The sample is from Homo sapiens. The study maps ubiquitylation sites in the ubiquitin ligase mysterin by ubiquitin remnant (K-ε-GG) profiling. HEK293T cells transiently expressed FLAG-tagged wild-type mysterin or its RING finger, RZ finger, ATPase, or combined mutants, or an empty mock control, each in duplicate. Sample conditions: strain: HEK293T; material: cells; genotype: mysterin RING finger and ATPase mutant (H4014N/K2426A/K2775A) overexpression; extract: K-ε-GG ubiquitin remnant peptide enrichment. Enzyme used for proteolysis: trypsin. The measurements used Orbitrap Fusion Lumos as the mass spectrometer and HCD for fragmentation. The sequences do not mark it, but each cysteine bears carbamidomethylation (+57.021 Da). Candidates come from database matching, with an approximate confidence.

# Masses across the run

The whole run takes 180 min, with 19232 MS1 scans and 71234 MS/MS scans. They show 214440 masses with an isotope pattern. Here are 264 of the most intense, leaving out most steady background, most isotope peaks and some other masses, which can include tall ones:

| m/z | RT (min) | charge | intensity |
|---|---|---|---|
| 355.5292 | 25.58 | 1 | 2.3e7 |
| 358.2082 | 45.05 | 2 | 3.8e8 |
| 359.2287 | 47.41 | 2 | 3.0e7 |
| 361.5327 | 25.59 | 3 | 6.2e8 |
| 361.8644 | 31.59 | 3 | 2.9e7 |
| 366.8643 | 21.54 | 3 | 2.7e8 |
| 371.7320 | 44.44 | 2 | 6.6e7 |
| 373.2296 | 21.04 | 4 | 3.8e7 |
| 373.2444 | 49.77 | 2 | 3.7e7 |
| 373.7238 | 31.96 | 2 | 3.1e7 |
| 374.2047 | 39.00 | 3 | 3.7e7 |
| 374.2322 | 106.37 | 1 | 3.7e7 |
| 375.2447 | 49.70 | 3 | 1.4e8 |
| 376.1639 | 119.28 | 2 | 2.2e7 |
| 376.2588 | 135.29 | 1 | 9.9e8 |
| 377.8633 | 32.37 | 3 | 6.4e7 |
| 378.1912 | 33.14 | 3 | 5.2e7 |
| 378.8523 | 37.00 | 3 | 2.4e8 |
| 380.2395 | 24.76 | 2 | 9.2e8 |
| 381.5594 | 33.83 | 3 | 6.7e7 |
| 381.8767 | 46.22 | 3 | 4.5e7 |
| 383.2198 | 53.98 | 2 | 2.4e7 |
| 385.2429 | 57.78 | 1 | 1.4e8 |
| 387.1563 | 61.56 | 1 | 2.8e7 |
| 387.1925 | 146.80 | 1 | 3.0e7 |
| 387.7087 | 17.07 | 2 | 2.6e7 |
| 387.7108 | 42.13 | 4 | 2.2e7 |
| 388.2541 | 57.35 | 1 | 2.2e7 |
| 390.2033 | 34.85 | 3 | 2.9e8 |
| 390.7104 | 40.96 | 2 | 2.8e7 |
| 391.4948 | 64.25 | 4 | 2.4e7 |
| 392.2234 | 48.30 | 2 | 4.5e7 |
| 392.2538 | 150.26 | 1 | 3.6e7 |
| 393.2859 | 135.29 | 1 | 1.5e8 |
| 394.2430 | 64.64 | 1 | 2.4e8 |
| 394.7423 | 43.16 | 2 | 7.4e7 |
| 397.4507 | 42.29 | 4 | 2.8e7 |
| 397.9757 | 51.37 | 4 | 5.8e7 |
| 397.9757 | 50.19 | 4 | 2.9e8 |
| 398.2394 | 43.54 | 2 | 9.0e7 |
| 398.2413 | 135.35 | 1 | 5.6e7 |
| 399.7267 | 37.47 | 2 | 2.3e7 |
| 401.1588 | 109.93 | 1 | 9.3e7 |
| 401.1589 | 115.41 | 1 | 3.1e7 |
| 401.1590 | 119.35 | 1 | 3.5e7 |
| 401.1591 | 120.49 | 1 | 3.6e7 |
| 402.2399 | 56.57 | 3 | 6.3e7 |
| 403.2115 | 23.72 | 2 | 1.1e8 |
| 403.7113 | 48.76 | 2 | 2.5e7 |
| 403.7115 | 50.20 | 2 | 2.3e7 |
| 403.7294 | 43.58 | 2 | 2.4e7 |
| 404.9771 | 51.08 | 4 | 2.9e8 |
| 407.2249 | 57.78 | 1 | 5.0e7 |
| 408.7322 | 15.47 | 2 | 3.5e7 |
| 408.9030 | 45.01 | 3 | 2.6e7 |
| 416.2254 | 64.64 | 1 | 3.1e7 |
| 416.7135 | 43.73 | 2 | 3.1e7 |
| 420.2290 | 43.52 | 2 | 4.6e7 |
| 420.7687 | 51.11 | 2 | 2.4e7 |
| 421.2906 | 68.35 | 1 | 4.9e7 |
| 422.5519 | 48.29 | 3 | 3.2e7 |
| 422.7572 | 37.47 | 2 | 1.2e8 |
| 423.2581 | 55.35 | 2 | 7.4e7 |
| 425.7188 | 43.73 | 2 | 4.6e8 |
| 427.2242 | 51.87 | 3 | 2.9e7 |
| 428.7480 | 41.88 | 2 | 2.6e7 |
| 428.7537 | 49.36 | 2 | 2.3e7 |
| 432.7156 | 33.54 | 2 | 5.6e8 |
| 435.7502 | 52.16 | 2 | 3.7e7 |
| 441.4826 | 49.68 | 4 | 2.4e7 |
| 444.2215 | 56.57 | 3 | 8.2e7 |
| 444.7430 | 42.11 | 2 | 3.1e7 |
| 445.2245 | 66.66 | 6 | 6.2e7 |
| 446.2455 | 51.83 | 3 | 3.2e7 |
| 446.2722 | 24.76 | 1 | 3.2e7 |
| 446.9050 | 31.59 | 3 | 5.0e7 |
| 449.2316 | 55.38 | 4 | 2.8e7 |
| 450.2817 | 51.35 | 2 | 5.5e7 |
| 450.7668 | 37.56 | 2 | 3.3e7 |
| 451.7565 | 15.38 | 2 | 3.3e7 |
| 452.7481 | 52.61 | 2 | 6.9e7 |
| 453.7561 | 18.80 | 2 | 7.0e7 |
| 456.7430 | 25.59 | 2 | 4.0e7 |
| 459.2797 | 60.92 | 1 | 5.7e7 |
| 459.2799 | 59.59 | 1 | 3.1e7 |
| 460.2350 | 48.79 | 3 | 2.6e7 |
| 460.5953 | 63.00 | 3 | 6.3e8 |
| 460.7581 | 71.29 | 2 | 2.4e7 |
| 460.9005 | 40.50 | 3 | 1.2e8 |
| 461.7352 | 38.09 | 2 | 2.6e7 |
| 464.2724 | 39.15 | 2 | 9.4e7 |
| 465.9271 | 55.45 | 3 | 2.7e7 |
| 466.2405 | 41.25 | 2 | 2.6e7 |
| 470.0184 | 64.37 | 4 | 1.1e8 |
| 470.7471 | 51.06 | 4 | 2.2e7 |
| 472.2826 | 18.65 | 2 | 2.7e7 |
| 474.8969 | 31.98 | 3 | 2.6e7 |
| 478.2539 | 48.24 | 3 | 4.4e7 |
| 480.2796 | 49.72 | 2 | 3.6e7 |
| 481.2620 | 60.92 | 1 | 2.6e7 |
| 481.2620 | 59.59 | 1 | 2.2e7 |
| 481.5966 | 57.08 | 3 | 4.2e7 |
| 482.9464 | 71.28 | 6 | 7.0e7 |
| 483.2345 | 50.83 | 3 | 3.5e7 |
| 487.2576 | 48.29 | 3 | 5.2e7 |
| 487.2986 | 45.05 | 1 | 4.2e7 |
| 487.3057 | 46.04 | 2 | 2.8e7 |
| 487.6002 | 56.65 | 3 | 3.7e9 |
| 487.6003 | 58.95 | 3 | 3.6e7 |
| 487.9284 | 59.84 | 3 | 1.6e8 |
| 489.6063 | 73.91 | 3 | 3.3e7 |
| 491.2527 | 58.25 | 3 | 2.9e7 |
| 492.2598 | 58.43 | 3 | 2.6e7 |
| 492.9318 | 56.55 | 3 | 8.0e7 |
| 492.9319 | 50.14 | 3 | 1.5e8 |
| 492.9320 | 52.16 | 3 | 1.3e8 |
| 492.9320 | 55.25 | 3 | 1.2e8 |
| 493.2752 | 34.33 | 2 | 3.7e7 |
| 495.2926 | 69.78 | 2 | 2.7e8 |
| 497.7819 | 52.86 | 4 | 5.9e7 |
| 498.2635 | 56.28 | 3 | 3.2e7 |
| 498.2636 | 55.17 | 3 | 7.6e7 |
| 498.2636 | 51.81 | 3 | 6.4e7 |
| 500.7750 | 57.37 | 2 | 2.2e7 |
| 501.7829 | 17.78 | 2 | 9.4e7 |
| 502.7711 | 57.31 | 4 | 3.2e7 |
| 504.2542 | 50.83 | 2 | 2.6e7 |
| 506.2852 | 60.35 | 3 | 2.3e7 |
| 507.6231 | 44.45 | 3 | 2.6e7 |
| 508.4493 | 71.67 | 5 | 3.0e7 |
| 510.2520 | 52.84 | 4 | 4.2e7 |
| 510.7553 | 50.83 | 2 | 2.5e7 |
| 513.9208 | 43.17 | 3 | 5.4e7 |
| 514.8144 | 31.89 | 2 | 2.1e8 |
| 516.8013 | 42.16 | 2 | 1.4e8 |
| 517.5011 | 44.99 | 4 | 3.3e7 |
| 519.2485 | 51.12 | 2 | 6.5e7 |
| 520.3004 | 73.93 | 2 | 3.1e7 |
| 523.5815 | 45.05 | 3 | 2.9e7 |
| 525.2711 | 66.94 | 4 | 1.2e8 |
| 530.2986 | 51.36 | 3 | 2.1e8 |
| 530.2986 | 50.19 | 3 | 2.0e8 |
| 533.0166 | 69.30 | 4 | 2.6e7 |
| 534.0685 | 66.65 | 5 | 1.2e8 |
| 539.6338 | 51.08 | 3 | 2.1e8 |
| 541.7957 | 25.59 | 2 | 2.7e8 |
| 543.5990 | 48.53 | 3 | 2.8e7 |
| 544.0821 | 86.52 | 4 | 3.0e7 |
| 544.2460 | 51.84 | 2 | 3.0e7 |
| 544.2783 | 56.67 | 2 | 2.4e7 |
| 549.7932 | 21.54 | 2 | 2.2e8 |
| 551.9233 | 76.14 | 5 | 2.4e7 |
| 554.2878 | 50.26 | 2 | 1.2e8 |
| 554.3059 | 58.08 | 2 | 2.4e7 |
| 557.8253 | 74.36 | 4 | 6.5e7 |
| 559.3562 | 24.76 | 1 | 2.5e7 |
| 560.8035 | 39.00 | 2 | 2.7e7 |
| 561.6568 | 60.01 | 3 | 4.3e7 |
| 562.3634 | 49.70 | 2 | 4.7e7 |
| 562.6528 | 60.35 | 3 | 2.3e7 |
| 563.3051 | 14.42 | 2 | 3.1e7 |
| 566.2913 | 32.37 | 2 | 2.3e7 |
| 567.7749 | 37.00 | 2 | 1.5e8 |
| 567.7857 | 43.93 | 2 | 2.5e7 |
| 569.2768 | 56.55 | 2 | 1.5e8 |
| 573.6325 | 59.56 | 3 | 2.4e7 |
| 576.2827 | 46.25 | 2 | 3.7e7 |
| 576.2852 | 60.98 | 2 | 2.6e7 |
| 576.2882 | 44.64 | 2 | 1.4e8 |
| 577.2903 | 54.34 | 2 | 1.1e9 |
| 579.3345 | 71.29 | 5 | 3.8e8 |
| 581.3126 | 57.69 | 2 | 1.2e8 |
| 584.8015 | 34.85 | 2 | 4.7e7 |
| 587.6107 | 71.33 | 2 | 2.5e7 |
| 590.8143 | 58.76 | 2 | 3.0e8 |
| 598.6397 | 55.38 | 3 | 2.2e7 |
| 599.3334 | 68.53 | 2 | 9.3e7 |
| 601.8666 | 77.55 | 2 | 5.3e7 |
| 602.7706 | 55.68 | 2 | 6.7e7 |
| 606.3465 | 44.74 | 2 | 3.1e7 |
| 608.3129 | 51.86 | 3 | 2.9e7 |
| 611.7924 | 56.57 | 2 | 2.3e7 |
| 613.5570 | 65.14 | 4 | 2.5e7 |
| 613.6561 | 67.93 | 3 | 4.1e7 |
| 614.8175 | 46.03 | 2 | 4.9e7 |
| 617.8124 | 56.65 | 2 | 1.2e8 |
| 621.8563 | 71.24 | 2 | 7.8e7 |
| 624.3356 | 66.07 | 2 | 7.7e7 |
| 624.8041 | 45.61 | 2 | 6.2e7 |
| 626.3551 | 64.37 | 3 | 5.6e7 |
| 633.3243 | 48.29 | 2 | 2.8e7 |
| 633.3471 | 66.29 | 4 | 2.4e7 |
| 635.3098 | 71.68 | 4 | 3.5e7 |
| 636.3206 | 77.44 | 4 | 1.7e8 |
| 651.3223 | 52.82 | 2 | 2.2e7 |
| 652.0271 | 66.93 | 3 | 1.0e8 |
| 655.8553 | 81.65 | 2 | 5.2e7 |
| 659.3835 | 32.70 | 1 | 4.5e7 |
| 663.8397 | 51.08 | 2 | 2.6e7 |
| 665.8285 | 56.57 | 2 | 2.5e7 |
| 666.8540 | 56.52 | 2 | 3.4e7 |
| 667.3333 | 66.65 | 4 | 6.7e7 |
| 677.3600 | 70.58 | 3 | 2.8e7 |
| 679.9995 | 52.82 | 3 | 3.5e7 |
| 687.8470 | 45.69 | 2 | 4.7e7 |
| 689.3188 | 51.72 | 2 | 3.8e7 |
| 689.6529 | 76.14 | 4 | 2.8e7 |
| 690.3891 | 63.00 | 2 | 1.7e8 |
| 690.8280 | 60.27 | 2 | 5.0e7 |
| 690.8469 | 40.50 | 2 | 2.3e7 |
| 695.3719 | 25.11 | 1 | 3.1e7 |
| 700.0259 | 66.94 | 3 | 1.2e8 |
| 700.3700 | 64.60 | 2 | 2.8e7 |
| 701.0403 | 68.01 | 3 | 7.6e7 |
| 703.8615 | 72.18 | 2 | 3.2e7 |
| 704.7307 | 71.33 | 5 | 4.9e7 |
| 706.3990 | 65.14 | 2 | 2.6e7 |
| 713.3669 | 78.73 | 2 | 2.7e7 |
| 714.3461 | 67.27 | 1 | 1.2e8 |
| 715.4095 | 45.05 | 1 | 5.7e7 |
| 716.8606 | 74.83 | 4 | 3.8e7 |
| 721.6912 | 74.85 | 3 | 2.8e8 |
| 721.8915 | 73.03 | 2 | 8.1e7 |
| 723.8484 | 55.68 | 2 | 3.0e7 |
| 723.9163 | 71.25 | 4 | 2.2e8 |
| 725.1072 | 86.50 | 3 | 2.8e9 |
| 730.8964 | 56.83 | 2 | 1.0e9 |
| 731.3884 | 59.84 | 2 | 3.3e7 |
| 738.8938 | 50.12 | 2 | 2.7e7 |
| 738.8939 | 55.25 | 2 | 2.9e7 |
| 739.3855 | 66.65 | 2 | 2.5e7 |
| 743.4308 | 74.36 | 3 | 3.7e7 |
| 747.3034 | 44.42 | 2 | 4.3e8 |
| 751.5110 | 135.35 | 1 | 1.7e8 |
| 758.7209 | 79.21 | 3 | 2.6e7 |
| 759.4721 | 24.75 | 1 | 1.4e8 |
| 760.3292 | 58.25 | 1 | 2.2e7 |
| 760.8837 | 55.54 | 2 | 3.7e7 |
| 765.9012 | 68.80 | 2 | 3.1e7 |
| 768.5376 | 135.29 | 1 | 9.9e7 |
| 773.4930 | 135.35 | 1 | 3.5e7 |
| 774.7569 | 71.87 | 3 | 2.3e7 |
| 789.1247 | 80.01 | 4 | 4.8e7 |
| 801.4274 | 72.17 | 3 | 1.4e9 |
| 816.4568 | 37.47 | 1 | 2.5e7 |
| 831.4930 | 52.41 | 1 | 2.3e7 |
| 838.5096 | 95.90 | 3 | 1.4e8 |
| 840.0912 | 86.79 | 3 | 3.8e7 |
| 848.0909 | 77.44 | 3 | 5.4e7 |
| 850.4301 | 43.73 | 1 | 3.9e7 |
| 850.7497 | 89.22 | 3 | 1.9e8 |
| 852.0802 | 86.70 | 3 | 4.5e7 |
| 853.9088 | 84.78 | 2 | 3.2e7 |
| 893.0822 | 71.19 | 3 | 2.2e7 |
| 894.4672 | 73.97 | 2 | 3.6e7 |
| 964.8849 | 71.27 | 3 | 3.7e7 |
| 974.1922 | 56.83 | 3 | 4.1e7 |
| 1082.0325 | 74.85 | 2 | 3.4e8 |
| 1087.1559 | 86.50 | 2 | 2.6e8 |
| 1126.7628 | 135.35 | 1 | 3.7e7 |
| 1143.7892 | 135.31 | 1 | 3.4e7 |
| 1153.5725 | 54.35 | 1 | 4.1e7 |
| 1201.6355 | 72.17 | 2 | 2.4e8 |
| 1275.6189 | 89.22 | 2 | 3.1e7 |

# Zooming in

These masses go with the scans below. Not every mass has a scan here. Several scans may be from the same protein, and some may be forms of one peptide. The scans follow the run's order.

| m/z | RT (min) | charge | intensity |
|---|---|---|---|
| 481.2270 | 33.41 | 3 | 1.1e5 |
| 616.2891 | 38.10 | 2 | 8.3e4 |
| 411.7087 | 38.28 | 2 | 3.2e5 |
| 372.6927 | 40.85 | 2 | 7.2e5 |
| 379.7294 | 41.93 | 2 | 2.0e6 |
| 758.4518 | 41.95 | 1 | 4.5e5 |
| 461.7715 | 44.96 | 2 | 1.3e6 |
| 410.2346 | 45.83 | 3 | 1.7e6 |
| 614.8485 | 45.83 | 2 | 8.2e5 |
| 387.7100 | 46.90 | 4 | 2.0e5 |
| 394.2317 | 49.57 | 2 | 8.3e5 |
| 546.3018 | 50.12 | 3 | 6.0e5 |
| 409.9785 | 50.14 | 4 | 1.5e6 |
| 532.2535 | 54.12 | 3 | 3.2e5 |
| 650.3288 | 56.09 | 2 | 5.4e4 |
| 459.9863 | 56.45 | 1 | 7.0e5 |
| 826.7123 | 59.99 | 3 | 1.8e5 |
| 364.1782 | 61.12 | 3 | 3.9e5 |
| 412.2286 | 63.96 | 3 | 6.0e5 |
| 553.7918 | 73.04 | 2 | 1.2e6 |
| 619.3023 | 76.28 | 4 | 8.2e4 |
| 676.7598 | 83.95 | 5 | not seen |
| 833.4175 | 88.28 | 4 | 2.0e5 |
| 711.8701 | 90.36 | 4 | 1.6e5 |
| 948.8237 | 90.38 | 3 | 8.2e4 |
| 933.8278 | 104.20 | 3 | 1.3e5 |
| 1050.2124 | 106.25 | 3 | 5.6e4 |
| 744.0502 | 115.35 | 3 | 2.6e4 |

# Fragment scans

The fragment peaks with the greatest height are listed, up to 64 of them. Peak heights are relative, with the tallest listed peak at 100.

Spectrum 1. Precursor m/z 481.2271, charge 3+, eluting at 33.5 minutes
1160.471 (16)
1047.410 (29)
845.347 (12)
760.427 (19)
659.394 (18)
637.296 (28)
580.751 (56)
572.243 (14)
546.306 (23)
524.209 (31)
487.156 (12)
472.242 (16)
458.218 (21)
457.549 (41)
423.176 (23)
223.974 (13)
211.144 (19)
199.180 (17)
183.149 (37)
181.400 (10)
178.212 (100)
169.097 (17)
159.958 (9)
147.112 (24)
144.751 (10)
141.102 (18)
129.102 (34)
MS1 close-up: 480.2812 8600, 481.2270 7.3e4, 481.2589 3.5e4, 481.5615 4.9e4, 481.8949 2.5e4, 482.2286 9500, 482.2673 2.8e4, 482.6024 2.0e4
Proposed peptide: no reliable match

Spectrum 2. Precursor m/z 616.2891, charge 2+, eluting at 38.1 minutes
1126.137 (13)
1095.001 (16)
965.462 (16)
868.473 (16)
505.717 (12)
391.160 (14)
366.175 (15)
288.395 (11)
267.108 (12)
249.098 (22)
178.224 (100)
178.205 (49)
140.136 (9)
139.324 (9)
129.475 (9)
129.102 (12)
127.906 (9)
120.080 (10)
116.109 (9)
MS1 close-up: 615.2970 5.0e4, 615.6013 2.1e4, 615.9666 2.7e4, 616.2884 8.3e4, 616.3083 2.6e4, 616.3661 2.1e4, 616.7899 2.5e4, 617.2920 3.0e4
Proposed peptide: EHVGTDQFGNK [60%]
From: NADH dehydrogenase [ubiquinone] 1 alpha subcomplex assembly factor 2 (NDUFAF2, Q8N183), if the peptide is right
Identified fragments:
120.080  imm(F)
129.102  y1-H2O
249.098  b2-H2O
267.108  b2
366.175  b3
391.160  internal DQF
965.462  y9

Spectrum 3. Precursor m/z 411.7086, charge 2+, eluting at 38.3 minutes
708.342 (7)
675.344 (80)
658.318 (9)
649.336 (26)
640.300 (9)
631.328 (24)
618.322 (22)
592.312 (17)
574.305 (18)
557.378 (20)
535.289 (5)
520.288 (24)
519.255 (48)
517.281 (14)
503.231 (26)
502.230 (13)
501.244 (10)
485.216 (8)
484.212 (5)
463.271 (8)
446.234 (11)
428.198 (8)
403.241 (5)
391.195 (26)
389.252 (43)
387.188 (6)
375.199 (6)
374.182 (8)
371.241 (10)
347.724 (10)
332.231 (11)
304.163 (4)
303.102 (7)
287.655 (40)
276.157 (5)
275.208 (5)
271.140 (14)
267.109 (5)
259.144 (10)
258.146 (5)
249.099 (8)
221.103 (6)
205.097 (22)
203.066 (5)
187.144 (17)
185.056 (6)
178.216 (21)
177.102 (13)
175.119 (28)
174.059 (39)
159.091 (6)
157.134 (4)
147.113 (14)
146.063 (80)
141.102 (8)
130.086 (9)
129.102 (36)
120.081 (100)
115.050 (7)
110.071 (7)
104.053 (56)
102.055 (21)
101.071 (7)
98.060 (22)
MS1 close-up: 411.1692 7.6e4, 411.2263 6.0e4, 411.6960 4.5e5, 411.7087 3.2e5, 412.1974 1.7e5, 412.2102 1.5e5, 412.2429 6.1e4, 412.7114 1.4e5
Proposed peptide: FGVQSER [75%]; alternatively FGVQTDR [15%]
From: Src substrate cortactin (CTTN, Q14247), if the peptide is right
Identified fragments (first sequence):
101.071  imm(Q)
102.055  imm(E)
120.081  imm(F)
175.119  y1
177.102  a2
205.097  b2
304.163  b3
391.195  y3
501.244  b5-H2O
502.230  b5-NH3
519.255  b5
618.322  y5
658.318  y6-NH3
675.344  y6

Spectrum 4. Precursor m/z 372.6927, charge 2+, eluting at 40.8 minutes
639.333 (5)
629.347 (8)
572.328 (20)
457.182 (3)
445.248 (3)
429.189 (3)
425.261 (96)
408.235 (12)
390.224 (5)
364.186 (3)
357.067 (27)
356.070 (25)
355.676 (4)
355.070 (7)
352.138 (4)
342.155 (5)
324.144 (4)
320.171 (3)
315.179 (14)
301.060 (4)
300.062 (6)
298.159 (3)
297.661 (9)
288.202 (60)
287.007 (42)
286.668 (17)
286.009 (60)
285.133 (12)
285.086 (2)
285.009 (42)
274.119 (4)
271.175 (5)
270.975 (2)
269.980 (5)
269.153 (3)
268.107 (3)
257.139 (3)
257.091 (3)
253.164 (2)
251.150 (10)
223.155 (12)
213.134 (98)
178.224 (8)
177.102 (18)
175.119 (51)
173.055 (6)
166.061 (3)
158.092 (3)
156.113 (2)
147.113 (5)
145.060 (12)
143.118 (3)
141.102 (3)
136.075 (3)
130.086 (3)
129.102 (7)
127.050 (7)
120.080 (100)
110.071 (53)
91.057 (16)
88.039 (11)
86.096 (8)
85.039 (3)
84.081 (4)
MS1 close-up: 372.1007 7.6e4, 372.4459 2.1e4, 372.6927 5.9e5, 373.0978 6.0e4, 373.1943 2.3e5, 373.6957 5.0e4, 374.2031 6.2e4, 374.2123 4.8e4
Proposed peptide: no reliable match

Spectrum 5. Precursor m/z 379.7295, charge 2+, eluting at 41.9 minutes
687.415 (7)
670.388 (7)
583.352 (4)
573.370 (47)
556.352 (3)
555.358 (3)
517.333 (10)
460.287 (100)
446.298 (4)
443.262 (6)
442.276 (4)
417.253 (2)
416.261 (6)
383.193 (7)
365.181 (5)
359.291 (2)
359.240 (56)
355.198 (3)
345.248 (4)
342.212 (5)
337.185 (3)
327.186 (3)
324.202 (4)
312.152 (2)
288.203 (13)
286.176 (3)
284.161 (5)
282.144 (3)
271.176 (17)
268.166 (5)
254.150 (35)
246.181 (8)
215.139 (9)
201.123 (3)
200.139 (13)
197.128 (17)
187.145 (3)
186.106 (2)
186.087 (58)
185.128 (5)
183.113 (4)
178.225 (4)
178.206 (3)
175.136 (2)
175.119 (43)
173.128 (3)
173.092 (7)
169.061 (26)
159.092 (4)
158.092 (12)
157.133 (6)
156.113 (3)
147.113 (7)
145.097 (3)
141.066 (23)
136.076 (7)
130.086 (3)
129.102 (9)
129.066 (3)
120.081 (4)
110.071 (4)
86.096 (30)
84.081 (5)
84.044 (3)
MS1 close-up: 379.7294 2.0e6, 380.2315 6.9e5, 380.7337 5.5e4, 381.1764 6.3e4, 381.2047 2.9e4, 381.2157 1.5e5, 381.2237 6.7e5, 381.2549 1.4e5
Proposed peptide: ANITAIR [98%]
From: T-complex protein 1 subunit gamma (CCT3, P49368) (or a close relative)
Identified fragments:
86.096  imm(L/I)
145.097  internal TA-CO
157.133  internal AI-CO
158.092  a2
169.061  b2-NH3
173.092  internal TA
175.119  y1
185.128  internal AI
186.087  b2
187.145  internal IT-CO
197.128  internal IT-H2O
215.139  internal IT
268.166  internal ITA-H2O
271.176  a3
282.144  b3-NH3
286.176  internal ITA
288.203  y2
342.212  y3-NH3
359.240  y3
383.193  b4-NH3
442.276  y4-H2O
443.262  y4-NH3
460.287  y4
555.358  y5-H2O
573.370  y5
670.388  y6-NH3
687.415  y6

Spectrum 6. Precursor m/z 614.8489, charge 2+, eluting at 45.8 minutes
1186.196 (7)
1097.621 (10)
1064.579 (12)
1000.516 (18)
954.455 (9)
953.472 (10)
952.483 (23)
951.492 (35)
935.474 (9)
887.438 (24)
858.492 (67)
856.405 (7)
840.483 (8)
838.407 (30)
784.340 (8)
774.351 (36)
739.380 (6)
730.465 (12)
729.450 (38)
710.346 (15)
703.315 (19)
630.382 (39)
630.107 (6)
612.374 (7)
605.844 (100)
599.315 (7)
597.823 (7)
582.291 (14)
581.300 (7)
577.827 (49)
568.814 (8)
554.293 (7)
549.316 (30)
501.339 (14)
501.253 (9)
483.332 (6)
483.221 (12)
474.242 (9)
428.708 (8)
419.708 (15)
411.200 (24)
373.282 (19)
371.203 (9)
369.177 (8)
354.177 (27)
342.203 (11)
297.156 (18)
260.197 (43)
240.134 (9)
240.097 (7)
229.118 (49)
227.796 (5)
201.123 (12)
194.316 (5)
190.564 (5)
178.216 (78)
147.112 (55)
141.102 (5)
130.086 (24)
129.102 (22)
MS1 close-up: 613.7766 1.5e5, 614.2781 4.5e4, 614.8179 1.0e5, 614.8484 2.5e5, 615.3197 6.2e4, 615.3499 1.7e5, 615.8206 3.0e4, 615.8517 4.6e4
Proposed peptide: QK[GG]EVEQLIK [99%]
From: Proteasome subunit alpha type-4 (PSMA4, P25789)
Identified fragments:
129.102  y1-H2O
130.086  y1-NH3
147.112  y1
260.197  y2
354.177  b2-NH3
371.203  b2
373.282  y3
419.708  b6-H2O++
428.708  b6++
483.221  b3-NH3
483.332  y4-H2O
501.339  y4
581.300  b4-H2O
582.291  b4-NH3
599.315  b4
605.844  precursor-H2O++
612.374  y5-H2O
630.382  y5
710.346  b5-H2O
729.450  y6
838.407  b6-H2O
840.483  y7-H2O
858.492  y7
951.492  b7-H2O
1064.579  b8-H2O
Likely also present: VEIIANDQGNR, 2+, precursor 614.82. Ions: b2 229.118, b3 342.203, y4 474.242, y6 703.315, y7 774.351, y8 887.438, y9 1000.516

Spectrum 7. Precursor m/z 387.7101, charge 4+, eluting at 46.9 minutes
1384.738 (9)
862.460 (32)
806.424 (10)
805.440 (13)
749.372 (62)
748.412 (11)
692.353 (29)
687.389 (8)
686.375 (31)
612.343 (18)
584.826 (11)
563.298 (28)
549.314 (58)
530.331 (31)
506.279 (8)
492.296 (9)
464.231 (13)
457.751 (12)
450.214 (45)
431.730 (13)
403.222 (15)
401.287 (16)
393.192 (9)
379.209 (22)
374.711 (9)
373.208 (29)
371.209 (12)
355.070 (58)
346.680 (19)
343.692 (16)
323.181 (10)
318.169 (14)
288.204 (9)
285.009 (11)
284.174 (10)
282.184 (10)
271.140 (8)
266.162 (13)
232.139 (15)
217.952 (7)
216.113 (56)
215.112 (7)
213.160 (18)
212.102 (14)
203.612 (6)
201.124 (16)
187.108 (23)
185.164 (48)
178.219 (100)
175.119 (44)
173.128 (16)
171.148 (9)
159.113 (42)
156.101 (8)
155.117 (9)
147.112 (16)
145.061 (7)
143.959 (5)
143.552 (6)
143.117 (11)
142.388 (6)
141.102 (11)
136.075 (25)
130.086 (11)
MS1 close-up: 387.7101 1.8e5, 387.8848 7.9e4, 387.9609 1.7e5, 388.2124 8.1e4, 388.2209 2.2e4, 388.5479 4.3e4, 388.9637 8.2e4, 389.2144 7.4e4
Proposed peptide: HK[GG]TGPNLHGLFGR [99%]
From: Cytochrome c (CYCS, P99999)
Identified fragments:
175.119  y1
215.112  y2-NH3
232.139  y2
318.169  b5++
343.692  y6++
379.209  y3
431.730  b7++
464.231  b3-NH3
492.296  y4
549.314  y5
584.826  y11++
686.375  y6
749.372  b6
862.460  b7

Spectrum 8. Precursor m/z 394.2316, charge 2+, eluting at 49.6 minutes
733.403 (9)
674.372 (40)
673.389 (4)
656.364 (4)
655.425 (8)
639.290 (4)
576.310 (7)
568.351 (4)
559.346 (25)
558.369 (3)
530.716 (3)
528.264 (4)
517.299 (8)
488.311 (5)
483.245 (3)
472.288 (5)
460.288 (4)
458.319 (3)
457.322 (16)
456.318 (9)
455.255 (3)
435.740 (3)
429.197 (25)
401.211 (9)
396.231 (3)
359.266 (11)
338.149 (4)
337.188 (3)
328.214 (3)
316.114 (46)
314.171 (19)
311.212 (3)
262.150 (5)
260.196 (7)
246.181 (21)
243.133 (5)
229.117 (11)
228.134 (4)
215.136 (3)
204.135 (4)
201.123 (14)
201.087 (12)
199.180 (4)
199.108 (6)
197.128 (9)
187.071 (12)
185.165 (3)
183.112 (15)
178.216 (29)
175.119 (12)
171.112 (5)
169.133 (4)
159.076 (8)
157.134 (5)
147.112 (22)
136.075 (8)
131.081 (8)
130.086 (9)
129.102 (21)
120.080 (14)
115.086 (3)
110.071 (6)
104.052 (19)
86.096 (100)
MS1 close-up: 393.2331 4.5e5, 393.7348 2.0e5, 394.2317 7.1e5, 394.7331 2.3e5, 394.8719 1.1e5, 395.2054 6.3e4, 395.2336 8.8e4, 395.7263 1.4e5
Proposed peptide: LDAELVK [95%]
From: Charged multivesicular body protein 5 (CHMP5, Q9NZZ3)
Identified fragments:
86.096  imm(L/I)
129.102  y1-H2O
130.086  y1-NH3
147.112  y1
159.076  internal DA-CO
187.071  internal DA
201.087  internal AE
201.123  a2
229.117  b2
243.133  internal EL
246.181  y2
314.171  internal AEL
316.114  internal DAE
359.266  y3
429.197  b4
488.311  y4
559.346  y5
656.364  y6-H2O
674.372  y6

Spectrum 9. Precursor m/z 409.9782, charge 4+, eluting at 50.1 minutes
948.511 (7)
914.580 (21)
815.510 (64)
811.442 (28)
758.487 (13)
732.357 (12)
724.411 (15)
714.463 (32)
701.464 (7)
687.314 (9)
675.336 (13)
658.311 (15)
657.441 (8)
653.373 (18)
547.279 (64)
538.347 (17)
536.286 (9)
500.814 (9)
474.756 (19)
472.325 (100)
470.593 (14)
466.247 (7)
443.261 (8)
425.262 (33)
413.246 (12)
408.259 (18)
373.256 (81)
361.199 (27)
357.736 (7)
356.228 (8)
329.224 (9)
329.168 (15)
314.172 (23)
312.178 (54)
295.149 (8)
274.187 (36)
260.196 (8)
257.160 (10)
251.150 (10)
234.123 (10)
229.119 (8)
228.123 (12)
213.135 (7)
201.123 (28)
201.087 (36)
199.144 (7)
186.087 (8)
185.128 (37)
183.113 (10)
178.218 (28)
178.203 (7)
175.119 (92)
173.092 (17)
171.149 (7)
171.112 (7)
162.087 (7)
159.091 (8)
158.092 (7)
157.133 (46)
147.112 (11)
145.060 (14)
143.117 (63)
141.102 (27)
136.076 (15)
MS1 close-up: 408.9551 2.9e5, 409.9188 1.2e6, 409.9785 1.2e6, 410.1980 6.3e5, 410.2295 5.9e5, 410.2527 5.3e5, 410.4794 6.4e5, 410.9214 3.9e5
Proposed peptide: GLK[GG]YIHSADIIHR [99%]
From: Mitogen-activated protein kinase 14 (MAPK14, Q16539)
Identified fragments:
136.076  imm(Y)
143.117  a2
158.092  y1-NH3
171.112  b2
175.119  y1
213.135  y3++
295.149  y2-NH3
312.178  y2
413.246  b3
425.262  y3
474.756  y8++
538.347  y4
653.373  y5
724.411  y6
811.442  y7
948.511  y8

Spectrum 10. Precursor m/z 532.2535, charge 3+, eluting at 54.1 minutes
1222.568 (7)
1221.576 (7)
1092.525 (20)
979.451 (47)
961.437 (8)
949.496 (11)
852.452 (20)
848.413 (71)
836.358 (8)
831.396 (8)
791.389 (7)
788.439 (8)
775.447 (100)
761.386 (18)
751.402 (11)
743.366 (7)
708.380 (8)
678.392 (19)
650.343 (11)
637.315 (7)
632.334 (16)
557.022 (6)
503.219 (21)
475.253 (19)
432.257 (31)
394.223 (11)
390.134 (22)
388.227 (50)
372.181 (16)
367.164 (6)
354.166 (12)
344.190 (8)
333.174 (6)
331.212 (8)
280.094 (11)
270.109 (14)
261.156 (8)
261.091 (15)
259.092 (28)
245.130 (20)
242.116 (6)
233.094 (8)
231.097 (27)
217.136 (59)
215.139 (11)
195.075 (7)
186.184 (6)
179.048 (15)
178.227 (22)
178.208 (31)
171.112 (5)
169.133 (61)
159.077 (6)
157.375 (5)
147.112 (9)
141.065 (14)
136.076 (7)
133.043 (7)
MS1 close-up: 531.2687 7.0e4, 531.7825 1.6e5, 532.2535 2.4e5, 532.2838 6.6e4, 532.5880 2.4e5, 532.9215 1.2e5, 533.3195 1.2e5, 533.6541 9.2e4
Proposed peptide: LMEEIMSEK[GG]ENK [95%]
From: Probable ATP-dependent RNA helicase DDX5 (DDX5, P17844)
Identified fragments:
147.112  y1
217.136  a2
245.130  b2
261.156  y2
372.181  y3-H2O
390.134  internal MEE
503.219  b4
632.334  y4
743.366  y5-H2O
761.386  y5
831.396  y6-NH3
848.413  y6
961.437  y7-H2O
979.451  y7
1092.525  y8
1221.576  y9

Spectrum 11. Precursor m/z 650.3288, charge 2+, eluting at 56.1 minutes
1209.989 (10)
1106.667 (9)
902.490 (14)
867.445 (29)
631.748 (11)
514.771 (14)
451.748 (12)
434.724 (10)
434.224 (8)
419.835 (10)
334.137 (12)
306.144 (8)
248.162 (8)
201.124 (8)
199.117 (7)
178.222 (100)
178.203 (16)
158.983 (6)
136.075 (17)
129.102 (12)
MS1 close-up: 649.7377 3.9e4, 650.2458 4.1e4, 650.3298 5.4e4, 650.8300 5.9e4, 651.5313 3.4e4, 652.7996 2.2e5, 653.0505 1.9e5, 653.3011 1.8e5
Proposed peptide: no confident match

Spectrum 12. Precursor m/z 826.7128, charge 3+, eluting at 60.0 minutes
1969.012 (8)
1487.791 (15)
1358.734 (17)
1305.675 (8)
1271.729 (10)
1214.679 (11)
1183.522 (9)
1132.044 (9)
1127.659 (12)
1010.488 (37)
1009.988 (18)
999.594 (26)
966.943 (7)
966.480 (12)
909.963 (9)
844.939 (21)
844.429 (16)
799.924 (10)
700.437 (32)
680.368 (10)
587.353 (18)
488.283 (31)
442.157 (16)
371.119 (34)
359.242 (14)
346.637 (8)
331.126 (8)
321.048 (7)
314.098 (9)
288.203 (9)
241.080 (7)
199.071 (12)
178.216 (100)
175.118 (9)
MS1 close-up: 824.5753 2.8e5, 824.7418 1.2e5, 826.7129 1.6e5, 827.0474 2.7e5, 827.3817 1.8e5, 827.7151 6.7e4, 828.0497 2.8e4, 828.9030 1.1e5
Proposed peptide: ESDGASDEAEESGSQGK[GG]LVEALR [99%]
From: Protein phosphatase 1B (PPM1B, O75688)
Identified fragments:
175.118  y1
199.071  b2-H2O
288.203  y2
314.098  b3-H2O
331.126  internal SDGA
359.242  y3
371.119  b4-H2O
442.157  b5-H2O
488.283  y4
587.353  y5
700.437  y6
799.924  y14-H2O++
844.429  y15++
966.480  y17++
999.594  y8
1009.988  y18++
1010.488  y18++ M+1
1127.659  y9
1214.679  y10
1271.729  y11
1358.734  y12
1487.791  y13

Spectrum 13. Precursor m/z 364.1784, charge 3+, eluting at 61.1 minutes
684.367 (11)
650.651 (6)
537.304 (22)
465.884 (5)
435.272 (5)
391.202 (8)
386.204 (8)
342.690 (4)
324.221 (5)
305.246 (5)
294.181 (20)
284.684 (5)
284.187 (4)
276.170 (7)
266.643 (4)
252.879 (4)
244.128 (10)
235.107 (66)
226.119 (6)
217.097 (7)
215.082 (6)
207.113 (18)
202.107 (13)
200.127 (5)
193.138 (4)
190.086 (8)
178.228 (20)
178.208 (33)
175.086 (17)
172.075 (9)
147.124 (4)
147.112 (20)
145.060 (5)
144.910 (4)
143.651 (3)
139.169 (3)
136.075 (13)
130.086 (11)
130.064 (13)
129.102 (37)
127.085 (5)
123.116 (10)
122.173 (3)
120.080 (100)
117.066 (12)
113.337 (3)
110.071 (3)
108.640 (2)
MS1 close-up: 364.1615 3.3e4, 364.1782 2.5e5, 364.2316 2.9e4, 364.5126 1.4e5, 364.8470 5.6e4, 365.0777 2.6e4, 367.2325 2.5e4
Proposed peptide: DFGSFDKFK [99%]
From: Superoxide dismutase [Mn], mitochondrial (SOD2, P04179)
Identified fragments:
117.066  internal GS-CO
120.080  imm(F)
129.102  y1-H2O
130.086  y1-NH3
145.060  internal GS
147.112  y1
235.107  a2
244.128  internal DK
276.170  y2-H2O
294.181  y2
342.690  y5++
386.204  y6++
537.304  y4
684.367  y5

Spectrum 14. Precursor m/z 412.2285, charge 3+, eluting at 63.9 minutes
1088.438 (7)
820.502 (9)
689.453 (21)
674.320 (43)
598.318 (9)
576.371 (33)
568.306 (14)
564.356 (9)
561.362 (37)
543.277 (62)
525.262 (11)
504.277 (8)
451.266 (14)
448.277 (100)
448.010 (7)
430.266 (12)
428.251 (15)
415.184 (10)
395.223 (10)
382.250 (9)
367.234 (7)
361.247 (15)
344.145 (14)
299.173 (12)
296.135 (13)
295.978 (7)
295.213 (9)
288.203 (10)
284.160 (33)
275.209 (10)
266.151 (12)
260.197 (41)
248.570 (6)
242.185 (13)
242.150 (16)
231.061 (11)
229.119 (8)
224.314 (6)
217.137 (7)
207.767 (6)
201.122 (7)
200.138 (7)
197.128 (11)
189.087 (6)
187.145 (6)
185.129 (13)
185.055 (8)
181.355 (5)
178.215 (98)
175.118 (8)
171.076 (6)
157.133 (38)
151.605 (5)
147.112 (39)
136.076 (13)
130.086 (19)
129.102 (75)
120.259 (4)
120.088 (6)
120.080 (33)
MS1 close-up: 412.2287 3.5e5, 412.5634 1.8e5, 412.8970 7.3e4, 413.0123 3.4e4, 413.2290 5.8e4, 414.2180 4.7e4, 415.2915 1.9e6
Proposed peptide: KALDDMISTLK [99%]
From: T-complex protein 1 subunit gamma (CCT3, P49368)
Identified fragments:
129.102  y1-H2O
130.086  y1-NH3
147.112  y1
200.138  b2
242.185  y2-H2O
260.197  y2
295.213  b3-H2O
344.145  internal LDD
361.247  y3
415.184  internal ALDD
428.251  b4
430.266  y4-H2O
448.277  y4
525.262  b5-H2O
543.277  b5
561.362  y5
674.320  b6

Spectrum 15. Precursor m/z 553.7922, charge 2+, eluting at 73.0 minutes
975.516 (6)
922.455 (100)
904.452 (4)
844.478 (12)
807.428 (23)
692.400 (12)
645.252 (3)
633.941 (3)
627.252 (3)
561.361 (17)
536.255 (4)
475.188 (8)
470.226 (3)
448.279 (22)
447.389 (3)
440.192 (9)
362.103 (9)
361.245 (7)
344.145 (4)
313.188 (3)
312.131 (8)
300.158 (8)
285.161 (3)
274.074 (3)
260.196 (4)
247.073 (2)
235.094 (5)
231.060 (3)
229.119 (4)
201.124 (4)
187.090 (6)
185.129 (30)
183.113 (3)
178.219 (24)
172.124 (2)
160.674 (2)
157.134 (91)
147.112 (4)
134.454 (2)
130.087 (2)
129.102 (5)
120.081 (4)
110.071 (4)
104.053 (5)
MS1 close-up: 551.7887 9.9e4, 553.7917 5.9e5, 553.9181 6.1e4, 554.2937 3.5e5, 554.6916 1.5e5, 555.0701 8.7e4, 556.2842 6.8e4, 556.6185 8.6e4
Relative to scan 14, the neutral mass is about 128.09 Da lighter. Recurring here: scan 14's y1, y2, y3, y4 and y5. Shifted by that mass: scan 14's b4 to 300.158 (b3 here).
Proposed peptide: ALDDMISTLK [99%]
From: T-complex protein 1 subunit gamma (CCT3, P49368)
Identified fragments:
104.053  imm(M)
129.102  y1-H2O
130.087  y1-NH3
147.112  y1
157.134  a2
183.113  internal IS-H2O
185.129  b2
201.124  internal IS
229.119  internal LD
231.060  internal DD
247.073  internal DM
260.196  y2
300.158  b3
344.145  internal LDD
361.245  y3
362.103  internal DDM
448.279  y4
475.188  internal LDDM
561.361  y5
692.400  y6
807.428  y7
904.452  y8-H2O
922.455  y8

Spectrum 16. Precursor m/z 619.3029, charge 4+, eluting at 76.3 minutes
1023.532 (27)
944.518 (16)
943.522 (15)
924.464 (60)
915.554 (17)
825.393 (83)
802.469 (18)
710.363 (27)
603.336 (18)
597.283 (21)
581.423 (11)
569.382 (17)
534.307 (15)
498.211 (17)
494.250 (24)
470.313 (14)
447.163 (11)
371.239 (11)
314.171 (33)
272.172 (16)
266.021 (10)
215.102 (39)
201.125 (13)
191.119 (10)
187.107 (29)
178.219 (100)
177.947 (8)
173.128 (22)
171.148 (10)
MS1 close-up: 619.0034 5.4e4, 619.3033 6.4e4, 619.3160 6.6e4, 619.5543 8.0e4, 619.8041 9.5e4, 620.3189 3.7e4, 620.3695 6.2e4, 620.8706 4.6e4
Proposed peptide: no peptide assigned

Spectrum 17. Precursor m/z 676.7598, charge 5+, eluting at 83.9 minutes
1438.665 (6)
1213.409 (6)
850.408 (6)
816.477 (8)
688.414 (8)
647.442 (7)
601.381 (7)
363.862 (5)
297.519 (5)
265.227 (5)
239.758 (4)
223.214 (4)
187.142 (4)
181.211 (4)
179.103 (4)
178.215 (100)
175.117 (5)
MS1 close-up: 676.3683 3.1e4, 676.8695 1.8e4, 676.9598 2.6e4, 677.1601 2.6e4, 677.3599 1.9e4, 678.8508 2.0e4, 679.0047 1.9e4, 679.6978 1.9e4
Proposed peptide: LVHILNMVTGTIHTYPVTEDESLQSLK[GG]AR [60%]
From: Inhibitor of nuclear factor kappa-B kinase subunit beta (IKBKB, O14920), if the peptide is right
Identified fragments:
175.117  y1
601.381  y4
688.414  y5
816.477  y6

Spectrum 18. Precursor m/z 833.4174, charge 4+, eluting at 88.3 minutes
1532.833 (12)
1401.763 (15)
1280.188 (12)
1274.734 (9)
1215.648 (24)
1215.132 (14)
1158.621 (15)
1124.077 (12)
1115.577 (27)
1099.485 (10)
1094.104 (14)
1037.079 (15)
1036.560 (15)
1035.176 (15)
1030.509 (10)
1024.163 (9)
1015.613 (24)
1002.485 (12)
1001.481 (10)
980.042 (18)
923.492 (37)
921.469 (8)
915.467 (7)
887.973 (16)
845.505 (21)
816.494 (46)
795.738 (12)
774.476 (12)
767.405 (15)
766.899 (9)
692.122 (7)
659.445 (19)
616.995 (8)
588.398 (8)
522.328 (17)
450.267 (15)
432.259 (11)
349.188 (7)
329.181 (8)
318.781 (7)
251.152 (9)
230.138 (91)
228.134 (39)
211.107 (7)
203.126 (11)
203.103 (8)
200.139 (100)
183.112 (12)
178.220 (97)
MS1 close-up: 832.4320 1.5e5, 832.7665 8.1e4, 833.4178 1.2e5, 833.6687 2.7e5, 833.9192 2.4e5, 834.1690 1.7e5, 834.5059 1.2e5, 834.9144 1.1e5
Proposed peptide: NLTEDNSQNQDLIAK[GG]MEEQGLADASLLKK [99%]
From: Ataxin-10 (ATXN10, Q9UBB4)
Identified fragments:
200.139  a2
211.107  b2-NH3
228.134  b2
329.181  b3
588.398  y5
659.445  y6
766.899  y14++
767.405  y14++ M+1
774.476  y7
845.505  y8
887.973  y15++
923.492  y16++
980.042  y17++
1001.481  y26+++
1015.613  y10
1035.176  y27+++
1036.560  y18++
1094.104  y19++
1215.132  y21++
1401.763  y13

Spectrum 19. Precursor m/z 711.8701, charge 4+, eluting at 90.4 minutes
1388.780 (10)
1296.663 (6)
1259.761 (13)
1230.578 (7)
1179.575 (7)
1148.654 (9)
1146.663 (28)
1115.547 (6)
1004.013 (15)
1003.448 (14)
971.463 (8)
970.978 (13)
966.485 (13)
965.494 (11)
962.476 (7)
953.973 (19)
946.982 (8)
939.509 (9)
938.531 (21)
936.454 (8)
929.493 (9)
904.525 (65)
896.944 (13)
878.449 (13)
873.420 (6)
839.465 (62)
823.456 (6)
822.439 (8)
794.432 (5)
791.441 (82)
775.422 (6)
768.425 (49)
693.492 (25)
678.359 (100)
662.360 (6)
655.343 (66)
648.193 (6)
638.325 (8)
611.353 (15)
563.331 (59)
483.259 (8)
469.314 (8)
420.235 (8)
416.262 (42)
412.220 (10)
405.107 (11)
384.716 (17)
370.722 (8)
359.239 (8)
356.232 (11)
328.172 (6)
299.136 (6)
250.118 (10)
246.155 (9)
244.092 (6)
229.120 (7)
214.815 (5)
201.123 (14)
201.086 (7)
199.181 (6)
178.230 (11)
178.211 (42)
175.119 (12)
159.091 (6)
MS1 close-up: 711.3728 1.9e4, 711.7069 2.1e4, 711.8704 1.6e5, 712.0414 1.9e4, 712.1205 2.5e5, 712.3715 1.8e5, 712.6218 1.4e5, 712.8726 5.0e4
Proposed peptide: DLKPSNLAVNEDCELK[GG]ILDFGLAR [99%]
From: Mitogen-activated protein kinase 14 (MAPK14, Q16539)
Identified fragments:
175.119  y1
201.123  a2
229.120  b2
244.092  internal NE
246.155  y2
299.136  internal PSN
328.172  b6++
356.232  internal LK[GG]
359.239  y3
384.716  b7++
405.107  internal EDC
412.220  internal PSNL
416.262  y4
420.235  b8++
469.314  internal LK[GG]I
483.259  internal PSNLA
563.331  y5
638.325  b6-NH3
655.343  b6
678.359  y6
768.425  b7
791.441  y7
822.439  b8-NH3
839.465  b8
896.944  y14++
904.525  y8
938.531  b9
953.973  y15++
962.476  b16-NH3++
970.978  b16++
1146.663  y9
1259.761  y10
1296.663  b12
1388.780  y11

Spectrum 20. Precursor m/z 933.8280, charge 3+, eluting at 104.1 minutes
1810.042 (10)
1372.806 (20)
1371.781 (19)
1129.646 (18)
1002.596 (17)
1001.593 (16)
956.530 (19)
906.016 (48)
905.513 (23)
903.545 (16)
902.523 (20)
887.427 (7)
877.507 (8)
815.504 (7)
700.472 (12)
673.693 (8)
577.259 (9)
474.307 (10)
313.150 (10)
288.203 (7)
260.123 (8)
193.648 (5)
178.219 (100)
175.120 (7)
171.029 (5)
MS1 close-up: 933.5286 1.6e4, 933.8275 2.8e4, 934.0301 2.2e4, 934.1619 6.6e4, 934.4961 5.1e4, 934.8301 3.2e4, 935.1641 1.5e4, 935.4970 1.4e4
Proposed peptide: TGTAYTFFTPNNIK[GG]QVSDLISVLR [90%]
From: Probable ATP-dependent RNA helicase DDX5 (DDX5, P17844)
Identified fragments:
175.120  y1
260.123  b3
288.203  y2
313.150  b4-H2O
474.307  y4
577.259  b6-H2O
700.472  y6
815.504  y7
902.523  y8
905.513  y15++
906.016  y15++ M+1
1001.593  y9
1002.596  y9 M+1
1129.646  y10
1371.781  y11
1810.042  y15

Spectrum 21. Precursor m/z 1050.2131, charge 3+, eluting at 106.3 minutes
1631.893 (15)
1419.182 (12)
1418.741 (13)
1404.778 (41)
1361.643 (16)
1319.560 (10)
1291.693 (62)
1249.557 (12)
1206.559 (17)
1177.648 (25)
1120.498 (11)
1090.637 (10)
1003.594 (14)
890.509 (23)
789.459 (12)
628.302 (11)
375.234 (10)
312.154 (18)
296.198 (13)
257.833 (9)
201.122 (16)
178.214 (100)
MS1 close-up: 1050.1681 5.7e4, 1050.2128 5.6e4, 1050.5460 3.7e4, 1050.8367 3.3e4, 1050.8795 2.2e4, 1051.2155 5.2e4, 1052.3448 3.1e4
Proposed peptide: ISIPVDISDSDMMLNIINSSITTK[GG]AISR [90%]
From: T-complex protein 1 subunit gamma (CCT3, P49368)
Identified fragments:
201.122  b2
296.198  b3-H2O
312.154  internal PVD
375.234  y3
789.459  y6
890.509  y7
1003.594  y8
1090.637  y9
1177.648  y10
1291.693  y11
1404.778  y12
1631.893  y14

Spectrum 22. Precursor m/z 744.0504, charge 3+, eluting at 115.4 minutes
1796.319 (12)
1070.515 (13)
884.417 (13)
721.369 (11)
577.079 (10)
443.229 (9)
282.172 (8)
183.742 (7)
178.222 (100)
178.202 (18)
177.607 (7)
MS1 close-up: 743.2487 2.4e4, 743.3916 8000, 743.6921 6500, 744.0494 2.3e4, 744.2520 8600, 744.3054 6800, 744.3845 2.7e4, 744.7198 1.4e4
Proposed peptide: TALM[Oxidation]SLFGIPLWYFSQSPR [60%]
From: SUN domain-containing protein 1 (SUN1, O94901), if the peptide is right
Identified fragments:
721.369  y6
884.417  y7
1070.515  y8

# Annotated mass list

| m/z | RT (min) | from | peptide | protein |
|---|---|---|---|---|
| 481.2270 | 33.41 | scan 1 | not assigned | - |
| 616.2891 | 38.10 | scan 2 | EHVGTDQFGNK (uncertain) | NDUFAF2, if the peptide is right |
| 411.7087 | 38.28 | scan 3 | FGVQSER (uncertain) | CTTN, if the peptide is right |
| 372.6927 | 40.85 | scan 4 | not assigned | - |
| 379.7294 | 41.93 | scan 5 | ANITAIR | CCT3 (or a close relative) |
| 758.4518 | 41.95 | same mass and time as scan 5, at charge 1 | ANITAIR | CCT3 (or a close relative) |
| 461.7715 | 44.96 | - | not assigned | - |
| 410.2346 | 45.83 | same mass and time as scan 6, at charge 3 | QK[GG]EVEQLIK | PSMA4 |
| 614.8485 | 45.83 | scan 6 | QK[GG]EVEQLIK | PSMA4 |
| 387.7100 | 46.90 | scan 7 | HK[GG]TGPNLHGLFGR | CYCS |
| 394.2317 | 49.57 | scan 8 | LDAELVK | CHMP5 |
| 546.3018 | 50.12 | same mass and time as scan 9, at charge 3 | GLK[GG]YIHSADIIHR | MAPK14 |
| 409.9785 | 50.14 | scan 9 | GLK[GG]YIHSADIIHR | MAPK14 |
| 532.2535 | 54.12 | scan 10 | LMEEIMSEK[GG]ENK | DDX5 |
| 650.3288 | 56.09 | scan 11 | not assigned | - |
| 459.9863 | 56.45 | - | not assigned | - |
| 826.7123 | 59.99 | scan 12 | ESDGASDEAEESGSQGK[GG]LVEALR | PPM1B |
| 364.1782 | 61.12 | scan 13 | DFGSFDKFK | SOD2 |
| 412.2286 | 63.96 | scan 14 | KALDDMISTLK | CCT3 |
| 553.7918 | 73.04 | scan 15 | ALDDMISTLK | CCT3 |
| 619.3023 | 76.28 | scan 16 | not assigned | - |
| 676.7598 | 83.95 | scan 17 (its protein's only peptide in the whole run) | LVHILNMVTGTIHTYPVTEDESLQSLK[GG]AR (uncertain) | IKBKB, if the peptide is right (rests on one peptide) |
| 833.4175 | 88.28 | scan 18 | NLTEDNSQNQDLIAK[GG]MEEQGLADASLLKK | ATXN10 |
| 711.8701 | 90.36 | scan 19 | DLKPSNLAVNEDCELK[GG]ILDFGLAR | MAPK14 |
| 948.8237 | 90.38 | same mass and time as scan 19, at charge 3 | DLKPSNLAVNEDCELK[GG]ILDFGLAR | MAPK14 |
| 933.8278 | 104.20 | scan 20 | TGTAYTFFTPNNIK[GG]QVSDLISVLR | DDX5 |
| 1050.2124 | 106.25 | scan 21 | ISIPVDISDSDMMLNIINSSITTK[GG]AISR | CCT3 |
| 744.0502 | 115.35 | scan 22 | TALM[Oxidation]SLFGIPLWYFSQSPR (uncertain) | SUN1, if the peptide is right |

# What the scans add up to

- Scans 5, 14, 15 and 21: 4 peptides of T-complex protein 1 subunit gamma (CCT3, P49368). These scans cover residues 128-138, 140-167 and 307-313 of its 545 residues. 1 of the peptides could also come from a close relative.
- Scans 9 and 19: 2 peptides of Mitogen-activated protein kinase 14 (MAPK14, Q16539). These scans cover residues 137-173 of its 360 residues.
- Scans 10 and 20: 2 peptides of Probable ATP-dependent RNA helicase DDX5 (DDX5, P17844). These scans cover residues 332-343 and 438-461 of its 614 residues.